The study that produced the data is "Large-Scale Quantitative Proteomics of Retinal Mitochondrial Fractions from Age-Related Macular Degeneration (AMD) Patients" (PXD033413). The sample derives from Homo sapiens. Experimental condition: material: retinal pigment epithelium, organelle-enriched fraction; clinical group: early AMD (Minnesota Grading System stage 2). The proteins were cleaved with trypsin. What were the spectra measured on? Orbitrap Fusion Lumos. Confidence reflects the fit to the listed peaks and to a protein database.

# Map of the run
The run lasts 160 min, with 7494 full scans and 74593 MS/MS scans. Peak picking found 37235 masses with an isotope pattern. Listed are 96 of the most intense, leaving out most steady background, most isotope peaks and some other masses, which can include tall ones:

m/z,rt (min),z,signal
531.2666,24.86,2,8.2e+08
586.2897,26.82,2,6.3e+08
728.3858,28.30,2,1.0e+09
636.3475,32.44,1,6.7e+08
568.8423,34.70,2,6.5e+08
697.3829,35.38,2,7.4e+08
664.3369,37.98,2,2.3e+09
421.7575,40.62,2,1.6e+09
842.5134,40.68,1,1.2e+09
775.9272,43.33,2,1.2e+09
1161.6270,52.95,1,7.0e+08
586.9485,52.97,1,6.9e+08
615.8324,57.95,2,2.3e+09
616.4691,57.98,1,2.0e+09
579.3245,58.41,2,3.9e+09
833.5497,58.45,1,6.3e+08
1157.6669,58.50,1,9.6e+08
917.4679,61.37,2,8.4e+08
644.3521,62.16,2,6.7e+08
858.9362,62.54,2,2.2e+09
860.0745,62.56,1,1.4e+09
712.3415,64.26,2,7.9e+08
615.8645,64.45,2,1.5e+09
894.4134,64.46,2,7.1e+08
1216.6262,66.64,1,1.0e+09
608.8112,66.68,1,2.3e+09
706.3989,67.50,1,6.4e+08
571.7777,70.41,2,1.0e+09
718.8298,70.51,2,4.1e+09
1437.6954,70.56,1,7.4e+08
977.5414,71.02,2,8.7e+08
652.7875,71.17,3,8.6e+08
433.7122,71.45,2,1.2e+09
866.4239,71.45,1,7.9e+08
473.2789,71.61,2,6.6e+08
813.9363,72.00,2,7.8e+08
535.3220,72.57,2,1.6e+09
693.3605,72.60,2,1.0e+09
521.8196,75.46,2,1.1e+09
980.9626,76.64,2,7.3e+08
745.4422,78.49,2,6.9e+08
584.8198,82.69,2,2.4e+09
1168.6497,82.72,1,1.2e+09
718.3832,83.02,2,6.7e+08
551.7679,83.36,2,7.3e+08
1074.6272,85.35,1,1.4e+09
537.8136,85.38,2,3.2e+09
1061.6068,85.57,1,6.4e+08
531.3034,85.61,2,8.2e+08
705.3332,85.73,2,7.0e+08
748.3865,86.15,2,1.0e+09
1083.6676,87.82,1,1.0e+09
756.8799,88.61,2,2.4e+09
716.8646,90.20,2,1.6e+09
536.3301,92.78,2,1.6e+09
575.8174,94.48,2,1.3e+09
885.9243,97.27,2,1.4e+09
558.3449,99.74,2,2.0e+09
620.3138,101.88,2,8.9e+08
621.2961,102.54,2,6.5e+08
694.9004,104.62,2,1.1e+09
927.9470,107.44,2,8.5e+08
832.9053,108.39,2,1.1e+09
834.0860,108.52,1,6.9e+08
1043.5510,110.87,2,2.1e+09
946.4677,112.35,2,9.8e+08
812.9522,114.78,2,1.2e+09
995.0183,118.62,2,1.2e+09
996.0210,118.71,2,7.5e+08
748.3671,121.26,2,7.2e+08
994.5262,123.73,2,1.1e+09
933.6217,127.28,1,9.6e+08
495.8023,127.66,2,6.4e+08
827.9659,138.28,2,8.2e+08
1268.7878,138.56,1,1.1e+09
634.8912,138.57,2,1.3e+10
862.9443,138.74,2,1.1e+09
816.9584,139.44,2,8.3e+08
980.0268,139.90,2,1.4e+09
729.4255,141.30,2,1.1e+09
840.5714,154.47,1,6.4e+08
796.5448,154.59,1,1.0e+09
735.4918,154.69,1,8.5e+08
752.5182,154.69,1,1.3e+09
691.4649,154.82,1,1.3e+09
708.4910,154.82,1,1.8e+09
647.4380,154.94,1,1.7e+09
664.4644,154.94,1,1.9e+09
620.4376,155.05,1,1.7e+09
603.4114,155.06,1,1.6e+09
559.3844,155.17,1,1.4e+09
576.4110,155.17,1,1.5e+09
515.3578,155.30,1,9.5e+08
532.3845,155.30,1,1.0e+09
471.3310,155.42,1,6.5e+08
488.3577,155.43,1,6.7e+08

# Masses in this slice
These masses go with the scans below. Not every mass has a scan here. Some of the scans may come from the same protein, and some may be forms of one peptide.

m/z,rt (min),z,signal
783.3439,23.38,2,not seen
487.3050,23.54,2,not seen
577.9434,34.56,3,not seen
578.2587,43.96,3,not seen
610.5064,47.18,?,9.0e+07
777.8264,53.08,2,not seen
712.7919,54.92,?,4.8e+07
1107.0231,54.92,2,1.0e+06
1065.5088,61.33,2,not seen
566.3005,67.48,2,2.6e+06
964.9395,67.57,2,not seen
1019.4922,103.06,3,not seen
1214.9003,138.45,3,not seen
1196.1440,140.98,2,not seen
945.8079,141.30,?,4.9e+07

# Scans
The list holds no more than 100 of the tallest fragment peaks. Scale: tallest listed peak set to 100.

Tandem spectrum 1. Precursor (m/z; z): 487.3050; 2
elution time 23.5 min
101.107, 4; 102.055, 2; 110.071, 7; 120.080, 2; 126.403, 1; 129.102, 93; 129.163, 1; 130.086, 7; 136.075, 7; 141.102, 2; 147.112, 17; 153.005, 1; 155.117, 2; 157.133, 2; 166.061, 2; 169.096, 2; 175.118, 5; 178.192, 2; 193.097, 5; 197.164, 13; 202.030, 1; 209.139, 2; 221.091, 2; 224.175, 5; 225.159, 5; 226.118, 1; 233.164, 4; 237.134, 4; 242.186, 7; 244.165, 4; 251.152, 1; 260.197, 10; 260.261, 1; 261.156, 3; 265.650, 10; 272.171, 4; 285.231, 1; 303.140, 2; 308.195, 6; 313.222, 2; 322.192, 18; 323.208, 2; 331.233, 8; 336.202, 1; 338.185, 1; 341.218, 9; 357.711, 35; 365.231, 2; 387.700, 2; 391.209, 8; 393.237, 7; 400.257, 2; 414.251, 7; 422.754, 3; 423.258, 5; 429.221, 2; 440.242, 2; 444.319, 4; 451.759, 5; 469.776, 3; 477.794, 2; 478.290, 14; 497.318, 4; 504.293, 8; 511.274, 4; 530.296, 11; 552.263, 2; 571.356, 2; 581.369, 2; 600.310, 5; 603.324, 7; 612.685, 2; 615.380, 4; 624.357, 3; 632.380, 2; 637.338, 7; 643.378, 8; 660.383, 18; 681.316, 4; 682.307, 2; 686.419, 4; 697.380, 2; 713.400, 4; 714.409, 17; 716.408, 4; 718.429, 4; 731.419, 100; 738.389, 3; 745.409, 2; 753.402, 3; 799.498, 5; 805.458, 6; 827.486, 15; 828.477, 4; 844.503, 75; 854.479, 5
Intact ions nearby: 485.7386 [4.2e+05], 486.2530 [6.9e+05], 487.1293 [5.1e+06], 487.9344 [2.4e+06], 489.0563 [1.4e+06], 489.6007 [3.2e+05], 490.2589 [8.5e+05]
Ions assigned: 101.11 Imm-K, 110.07 Imm-H, 129.10 y1-H2O, 130.09 y1-NH3, 147.11 y1, 242.19 y2-H2O, 260.20 y2, 265.65 b4++, 313.22 y3-H2O, 322.19 b5++, 331.23 y3, 357.71 b6++, 393.24 b3, 414.25 b7++, 444.32 y4, 530.30 b4, 581.37 y5, 615.38 a5, 643.38 b5, 686.42 a6, 697.38 b6-NH3, 714.41 b6, 718.43 y6, 799.50 a7, 827.49 b7
Sequence: RVHHLALK
Est. probability: 0.90
From: Protein GPR107 (GPR107, Q5VW38)

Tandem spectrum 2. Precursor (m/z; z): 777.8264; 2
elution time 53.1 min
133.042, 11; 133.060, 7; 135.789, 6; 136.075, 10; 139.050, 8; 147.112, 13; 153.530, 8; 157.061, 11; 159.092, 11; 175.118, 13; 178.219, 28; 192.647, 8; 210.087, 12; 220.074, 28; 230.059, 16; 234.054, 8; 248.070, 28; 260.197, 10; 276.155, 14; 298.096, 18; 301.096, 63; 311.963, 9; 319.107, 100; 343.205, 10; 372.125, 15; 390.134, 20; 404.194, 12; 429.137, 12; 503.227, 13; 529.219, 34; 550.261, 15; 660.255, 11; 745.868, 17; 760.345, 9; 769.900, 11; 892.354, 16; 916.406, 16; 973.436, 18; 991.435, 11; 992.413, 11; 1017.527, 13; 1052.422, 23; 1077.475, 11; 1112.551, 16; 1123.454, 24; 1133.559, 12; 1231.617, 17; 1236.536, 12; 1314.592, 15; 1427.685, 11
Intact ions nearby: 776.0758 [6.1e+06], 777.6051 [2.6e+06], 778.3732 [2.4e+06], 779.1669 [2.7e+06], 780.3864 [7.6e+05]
Ions assigned: 133.04 a1, 133.06 y1, 136.08 Imm-Y, 220.07 a2, 230.06 b2-H2O, 248.07 b2, 298.10 internal HC[+57.0215], 301.10 b3-H2O, 319.11 b3, 429.14 internal MHC[+57.0215], 503.23 b5, 529.22 y4, 660.26 y5, 1052.42 y8, 1123.45 y9, 1236.54 y10
Sequence: C[+57.0215]SALATQYMHC[+57.0215]VN
Est. probability: 0.99
From: MICOS complex subunit MIC19 (CHCHD3, Q9NX63)

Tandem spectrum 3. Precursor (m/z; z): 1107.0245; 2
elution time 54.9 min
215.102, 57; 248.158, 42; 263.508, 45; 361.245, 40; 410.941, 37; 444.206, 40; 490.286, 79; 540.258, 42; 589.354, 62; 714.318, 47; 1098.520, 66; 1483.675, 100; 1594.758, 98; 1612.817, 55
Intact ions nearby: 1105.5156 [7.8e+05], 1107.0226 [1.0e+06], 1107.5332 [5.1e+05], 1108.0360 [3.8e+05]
Ions assigned: 215.10 b2, 248.16 y2, 361.25 y3, 444.21 internal KGEE, 490.29 y4, 589.35 y5, 1098.52 parent-NH3++, 1483.68 y13
Sequence: VDASTQKGEESETFDVELTK
Est. probability: 0.90
From: Multiple PDZ domain protein (MPDZ, O75970)

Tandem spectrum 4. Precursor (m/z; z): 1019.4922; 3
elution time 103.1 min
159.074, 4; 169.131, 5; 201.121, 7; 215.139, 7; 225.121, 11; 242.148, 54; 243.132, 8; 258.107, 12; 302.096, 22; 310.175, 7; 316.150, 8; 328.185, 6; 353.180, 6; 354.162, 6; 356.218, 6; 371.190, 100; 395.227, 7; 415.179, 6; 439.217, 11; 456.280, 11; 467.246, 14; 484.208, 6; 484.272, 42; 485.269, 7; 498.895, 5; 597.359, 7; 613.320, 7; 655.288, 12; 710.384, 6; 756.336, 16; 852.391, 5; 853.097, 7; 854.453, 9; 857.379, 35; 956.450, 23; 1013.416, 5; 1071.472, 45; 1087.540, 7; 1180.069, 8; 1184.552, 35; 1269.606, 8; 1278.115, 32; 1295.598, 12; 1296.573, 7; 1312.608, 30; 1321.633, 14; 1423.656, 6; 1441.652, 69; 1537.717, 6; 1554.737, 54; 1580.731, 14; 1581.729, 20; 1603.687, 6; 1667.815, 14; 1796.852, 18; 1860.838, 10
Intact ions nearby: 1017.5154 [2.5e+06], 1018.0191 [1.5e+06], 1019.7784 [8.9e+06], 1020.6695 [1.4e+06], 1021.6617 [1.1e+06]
Ions assigned: 159.07 a2, 302.10 b3, 415.18 b4, 484.21 b5-H2O, 655.29 y11-NH3++, 710.38 y6, 1087.54 y18++, 1180.07 y20++, 1269.61 y22-NH3++, 1278.12 y22++, 1295.60 b23-NH3++, 1321.63 y23++, 1441.65 b26++, 1603.69 y13, 1860.84 y15
Sequence: DADLSPVNASIIKENYEKDEDFLSSTR
Est. probability: 0.90
From: Multiple PDZ domain protein (MPDZ, O75970)
Probably mixed in: IQEIIEQLDVTTSEYEK (2+, m/z 1019.51): 242.15 b2, 371.19 b3, 439.22 y3, 484.27 b4, 597.36 b5, 756.34 y6, 854.45 b7, 857.38 y7, 956.45 y8, 1071.47 y9, 1184.55 y10, 1554.74 y13, 1667.82 y14

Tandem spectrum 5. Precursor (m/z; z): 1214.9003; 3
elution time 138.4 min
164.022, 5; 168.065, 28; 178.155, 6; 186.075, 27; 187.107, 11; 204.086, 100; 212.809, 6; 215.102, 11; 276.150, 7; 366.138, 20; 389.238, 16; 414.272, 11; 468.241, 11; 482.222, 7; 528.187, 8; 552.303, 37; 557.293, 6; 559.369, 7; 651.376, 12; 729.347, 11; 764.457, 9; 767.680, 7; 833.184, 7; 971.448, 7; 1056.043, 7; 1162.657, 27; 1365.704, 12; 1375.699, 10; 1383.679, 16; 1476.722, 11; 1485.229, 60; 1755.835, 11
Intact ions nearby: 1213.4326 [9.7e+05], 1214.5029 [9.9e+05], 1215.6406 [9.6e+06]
Ions assigned: none made
Sequence: none found

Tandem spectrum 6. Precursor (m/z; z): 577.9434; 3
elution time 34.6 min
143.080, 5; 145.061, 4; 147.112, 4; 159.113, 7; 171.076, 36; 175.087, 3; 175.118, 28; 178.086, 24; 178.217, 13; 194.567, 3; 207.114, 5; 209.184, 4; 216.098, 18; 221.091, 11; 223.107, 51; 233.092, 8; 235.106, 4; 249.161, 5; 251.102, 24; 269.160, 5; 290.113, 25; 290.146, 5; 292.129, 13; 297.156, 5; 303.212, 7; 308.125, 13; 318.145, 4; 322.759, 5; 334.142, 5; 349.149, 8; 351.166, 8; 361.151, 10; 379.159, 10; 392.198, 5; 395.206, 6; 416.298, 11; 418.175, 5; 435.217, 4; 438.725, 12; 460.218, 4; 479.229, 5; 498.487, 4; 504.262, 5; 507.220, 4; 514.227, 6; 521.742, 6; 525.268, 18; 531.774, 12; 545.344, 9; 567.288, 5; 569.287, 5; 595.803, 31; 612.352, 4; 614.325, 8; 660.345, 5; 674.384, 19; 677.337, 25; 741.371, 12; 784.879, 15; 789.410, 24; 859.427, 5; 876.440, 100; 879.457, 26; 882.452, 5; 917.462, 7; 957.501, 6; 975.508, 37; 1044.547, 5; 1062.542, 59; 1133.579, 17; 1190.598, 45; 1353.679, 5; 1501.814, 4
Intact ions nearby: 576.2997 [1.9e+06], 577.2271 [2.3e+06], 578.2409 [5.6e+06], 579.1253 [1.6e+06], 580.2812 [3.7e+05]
Ions assigned: 145.06 internal SG, 175.12 y1, 207.11 internal AY-CO, 216.10 internal SGA, 221.09 internal YG, 223.11 a2, 233.09 b2-H2O, 235.11 internal AY, 251.10 b2, 290.11 b3-H2O, 292.13 internal GAY, 303.21 y2, 308.13 b3, 349.15 internal GAYG, 351.17 a4, 361.15 b4-H2O, 379.16 b4, 395.21 y6++, 416.30 y3, 438.73 y7++, 531.77 y9++, 545.34 y4, 567.29 y10++, 595.80 y11++, 674.38 y5, 677.34 y12++, 741.37 y14++, 784.88 y15++, 789.41 y6, 876.44 y7, 957.50 y8-H2O, 975.51 y8, 1062.54 y9, 1133.58 y10, 1190.60 y11, 1353.68 y12
Sequence: YSGAYGASVSDEELKR
Est. probability: 0.99
From: MICOS complex subunit MIC19 (CHCHD3, Q9NX63)

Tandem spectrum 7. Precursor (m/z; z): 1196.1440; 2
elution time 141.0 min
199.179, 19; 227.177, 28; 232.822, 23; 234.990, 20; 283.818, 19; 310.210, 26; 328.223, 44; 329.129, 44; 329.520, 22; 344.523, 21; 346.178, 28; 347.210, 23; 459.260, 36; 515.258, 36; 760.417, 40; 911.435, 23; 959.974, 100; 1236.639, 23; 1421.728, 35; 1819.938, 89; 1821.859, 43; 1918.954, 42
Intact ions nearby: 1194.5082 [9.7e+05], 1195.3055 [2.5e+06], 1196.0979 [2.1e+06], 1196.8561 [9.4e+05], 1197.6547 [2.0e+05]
Ions assigned: 199.18 a2, 227.18 b2, 310.21 b3-H2O, 328.22 b3, 346.18 internal ITM, 459.26 b4, 760.42 y8, 1236.64 y12, 1421.73 y14, 1819.94 y18
Sequence: IITMLPTSINAIEAYSGAN[+0.9840]GILK
Est. probability: 0.70
Lower-ranked matches: another sequence or form - 0.30
From: 3-hydroxyisobutyrate dehydrogenase, mitochondrial (HIBADH, P31937), if the peptide is right

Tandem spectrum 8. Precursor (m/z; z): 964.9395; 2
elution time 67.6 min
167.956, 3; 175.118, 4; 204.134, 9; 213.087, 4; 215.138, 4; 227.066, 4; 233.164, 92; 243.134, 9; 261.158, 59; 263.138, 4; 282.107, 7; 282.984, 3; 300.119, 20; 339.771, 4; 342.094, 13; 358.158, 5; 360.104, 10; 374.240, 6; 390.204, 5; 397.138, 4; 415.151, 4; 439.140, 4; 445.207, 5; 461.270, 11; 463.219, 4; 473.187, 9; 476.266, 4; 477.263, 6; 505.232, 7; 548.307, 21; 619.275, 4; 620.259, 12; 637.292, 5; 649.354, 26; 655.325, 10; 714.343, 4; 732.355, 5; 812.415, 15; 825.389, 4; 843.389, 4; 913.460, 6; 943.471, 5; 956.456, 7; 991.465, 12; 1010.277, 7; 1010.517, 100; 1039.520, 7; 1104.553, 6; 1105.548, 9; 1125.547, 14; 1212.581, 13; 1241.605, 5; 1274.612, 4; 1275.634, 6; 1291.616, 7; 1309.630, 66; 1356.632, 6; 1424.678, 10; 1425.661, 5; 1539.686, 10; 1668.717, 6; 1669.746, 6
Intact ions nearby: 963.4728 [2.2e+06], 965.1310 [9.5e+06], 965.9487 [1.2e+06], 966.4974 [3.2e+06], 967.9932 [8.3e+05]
Ions assigned: 204.13 y2, 213.09 internal DP, 215.14 internal LE-CO, 233.16 a2, 243.13 internal LE, 261.16 b2, 282.11 internal DPS-H2O, 300.12 internal DPS, 342.09 internal EDD-H2O, 360.10 internal EDD, 374.24 y4, 390.20 b3, 461.27 y5, 463.22 internal PTYT, 473.19 internal LEDD, 505.23 b4, 548.31 y6, 620.26 b5, 649.35 y7, 655.33 y13++, 812.42 y8, 913.46 y9, 1010.52 y10, 1125.55 y11, 1212.58 y12, 1291.62 y13-H2O, 1309.63 y13, 1424.68 y14, 1539.69 y15, 1668.72 b15
Sequence: FLEDDPSDPTYTSSLGGK
Est. probability: 0.99
From: Ephrin type-B receptor 3 (EPHB3, P54753)

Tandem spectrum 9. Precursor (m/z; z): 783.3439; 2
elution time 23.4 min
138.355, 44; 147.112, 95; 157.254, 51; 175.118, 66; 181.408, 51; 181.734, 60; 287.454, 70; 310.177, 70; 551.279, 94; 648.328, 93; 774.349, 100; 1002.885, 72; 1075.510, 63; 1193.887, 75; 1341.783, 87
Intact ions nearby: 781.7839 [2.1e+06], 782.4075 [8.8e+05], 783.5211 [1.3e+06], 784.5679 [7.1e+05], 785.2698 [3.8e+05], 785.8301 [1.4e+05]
Ions assigned: 147.11 y1, 310.18 y2, 551.28 y5, 648.33 y6, 774.35 parent-H2O++
Sequence: ESQC[+57.0215]RPC[+57.0215]PPGSYK
Est. probability: 0.90
From: Ephrin type-B receptor 3 (EPHB3, P54753)

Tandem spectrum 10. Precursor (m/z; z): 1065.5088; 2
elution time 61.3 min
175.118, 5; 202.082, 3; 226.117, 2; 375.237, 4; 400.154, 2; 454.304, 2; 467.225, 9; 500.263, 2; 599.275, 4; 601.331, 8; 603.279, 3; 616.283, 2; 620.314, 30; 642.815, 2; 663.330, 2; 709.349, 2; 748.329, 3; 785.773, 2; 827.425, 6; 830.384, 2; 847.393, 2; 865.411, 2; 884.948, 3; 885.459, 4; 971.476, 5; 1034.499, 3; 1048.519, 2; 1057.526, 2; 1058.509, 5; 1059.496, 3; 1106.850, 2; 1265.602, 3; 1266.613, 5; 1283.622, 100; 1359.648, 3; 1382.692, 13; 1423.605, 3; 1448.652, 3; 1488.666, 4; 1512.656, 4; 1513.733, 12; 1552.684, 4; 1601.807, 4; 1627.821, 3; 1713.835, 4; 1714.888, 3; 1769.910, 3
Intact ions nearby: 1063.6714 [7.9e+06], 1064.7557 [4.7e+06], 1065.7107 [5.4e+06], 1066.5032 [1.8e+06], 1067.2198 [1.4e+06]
Ions assigned: 175.12 y1, 202.08 b2, 226.12 internal PQ, 375.24 y3, 599.28 b6-H2O, 601.33 y5, 748.33 b7, 827.43 y7, 847.39 b8, 971.48 y9, 1058.51 y10, 1265.60 y12-H2O, 1283.62 y12, 1382.69 y13, 1512.66 b15-NH3, 1513.73 y14, 1713.84 y16
Sequence: NSSQSLMVPQSGSPEPESIR
Est. probability: 0.99
From: Multiple PDZ domain protein (MPDZ, O75970)

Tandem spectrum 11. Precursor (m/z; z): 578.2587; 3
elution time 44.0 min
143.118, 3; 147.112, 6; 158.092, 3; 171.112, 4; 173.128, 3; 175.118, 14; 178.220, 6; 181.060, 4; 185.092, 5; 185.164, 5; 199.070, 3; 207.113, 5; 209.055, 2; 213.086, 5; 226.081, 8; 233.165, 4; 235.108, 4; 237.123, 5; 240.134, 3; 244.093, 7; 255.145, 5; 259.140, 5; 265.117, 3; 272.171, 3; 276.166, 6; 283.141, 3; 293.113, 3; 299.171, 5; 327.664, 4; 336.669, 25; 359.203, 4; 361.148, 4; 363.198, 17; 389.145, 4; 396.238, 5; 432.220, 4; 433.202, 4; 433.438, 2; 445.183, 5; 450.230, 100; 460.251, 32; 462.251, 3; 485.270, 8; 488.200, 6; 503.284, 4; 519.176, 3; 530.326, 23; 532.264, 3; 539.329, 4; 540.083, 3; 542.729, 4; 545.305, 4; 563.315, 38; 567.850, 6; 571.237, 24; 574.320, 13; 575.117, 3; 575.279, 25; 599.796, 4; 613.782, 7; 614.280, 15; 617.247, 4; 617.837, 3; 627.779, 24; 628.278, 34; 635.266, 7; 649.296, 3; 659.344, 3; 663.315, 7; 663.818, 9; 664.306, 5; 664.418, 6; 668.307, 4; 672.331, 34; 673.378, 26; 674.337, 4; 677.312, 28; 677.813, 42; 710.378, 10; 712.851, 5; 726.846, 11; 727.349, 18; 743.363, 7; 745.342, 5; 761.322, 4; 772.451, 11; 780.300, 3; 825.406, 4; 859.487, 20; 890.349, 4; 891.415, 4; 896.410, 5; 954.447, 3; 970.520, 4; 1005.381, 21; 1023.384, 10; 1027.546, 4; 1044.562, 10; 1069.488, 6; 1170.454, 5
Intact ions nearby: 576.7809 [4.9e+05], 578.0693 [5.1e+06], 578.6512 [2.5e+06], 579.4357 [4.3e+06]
Ions assigned: 158.09 y1-NH3, 175.12 y1, 226.08 b2-H2O, 244.09 b2, 259.14 y2-NH3, 276.17 y2, 363.20 y3, 389.15 b3-H2O, 432.22 y4-H2O, 433.20 y4-NH3, 450.23 y4, 488.20 internal KDED, 519.18 b4-NH3, 545.31 y5-H2O, 563.32 y5, 663.82 y11++, 710.38 y6, 745.34 y12++, 825.41 y7, 890.35 b7-H2O, 954.45 y8, 1005.38 b8-H2O, 1023.38 b8, 1069.49 y9, 1170.45 b9
Sequence: ENYEKDEDFLSSTR
Est. probability: 0.99
From: Multiple PDZ domain protein (MPDZ, O75970)

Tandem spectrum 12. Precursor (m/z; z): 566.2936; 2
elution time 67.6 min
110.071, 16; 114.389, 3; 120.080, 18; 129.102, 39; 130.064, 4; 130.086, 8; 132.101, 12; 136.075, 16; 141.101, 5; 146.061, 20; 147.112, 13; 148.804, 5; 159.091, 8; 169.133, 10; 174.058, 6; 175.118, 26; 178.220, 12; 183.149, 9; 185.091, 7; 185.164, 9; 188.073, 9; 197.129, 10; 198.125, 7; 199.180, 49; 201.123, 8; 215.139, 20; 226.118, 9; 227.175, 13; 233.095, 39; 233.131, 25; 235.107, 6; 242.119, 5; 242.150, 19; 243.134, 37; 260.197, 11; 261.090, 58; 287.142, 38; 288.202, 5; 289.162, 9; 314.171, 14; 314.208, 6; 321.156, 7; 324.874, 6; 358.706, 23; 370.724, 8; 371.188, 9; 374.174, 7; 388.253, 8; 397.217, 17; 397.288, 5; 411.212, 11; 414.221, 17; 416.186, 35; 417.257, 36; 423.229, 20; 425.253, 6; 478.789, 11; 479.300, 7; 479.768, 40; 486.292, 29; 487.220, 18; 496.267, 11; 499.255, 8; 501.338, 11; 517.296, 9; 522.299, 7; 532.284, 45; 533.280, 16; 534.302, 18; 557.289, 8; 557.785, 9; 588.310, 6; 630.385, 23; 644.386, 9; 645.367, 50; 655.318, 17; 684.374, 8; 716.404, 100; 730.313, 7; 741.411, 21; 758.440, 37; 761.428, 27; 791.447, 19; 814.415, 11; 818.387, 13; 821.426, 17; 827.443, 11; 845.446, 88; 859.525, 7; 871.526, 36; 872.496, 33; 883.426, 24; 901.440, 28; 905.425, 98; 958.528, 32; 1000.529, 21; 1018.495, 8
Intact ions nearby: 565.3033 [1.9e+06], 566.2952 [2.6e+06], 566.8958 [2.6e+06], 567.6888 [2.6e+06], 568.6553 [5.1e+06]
Ions assigned: 146.06 a1, 174.06 b1, 175.12 y1, 287.14 b2, 289.16 y2, 314.17 internal LEA, 358.71 y6++, 414.22 y7-H2O++, 416.19 b3, 417.26 y3, 423.23 y7++, 479.77 y8++, 487.22 b4, 532.28 y4, 557.29 parent-H2O++, 557.79 parent-NH3++, 645.37 y5, 716.40 y6, 827.44 y7-H2O, 845.45 y7, 958.53 y8
Sequence: [+42.0106]-MLEAIDKNR
Est. probability: 0.99
From: Multiple PDZ domain protein (MPDZ, O75970)

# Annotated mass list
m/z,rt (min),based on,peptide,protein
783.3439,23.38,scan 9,ESQC[+57.0215]RPC[+57.0215]PPGSYK,EPHB3
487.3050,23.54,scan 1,RVHHLALK,GPR107
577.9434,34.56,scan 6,YSGAYGASVSDEELKR,CHCHD3
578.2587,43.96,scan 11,ENYEKDEDFLSSTR,MPDZ
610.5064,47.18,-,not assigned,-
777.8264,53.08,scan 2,C[+57.0215]SALATQYMHC[+57.0215]VN,CHCHD3
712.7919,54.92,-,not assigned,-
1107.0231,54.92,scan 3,VDASTQKGEESETFDVELTK,MPDZ
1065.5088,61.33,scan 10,NSSQSLMVPQSGSPEPESIR,MPDZ
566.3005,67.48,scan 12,[+42.0106]-MLEAIDKNR,MPDZ
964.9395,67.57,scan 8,FLEDDPSDPTYTSSLGGK,EPHB3
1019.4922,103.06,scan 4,DADLSPVNASIIKENYEKDEDFLSSTR,MPDZ
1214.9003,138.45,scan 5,not assigned,-
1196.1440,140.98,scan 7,IITMLPTSINAIEAYSGAN[+0.9840]GILK (uncertain),"HIBADH, if the peptide is right"
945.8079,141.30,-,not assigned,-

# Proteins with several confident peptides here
- Scans 2 and 6: 2 peptides of MICOS complex subunit MIC19 (CHCHD3, Q9NX63). These scans cover residues 49-64 and 204-216 of its 227 residues.
- Scans 3, 4, 10, 11 and 12: 5 peptides of Multiple PDZ domain protein (MPDZ, O75970). These scans cover residues 1-9, 363-382, 479-505 and 1583-1602 of its 2070 residues.
- Scans 8 and 9: 2 peptides of Ephrin type-B receptor 3 (EPHB3, P54753). These scans cover residues 281-293 and 782-799 of its 998 residues.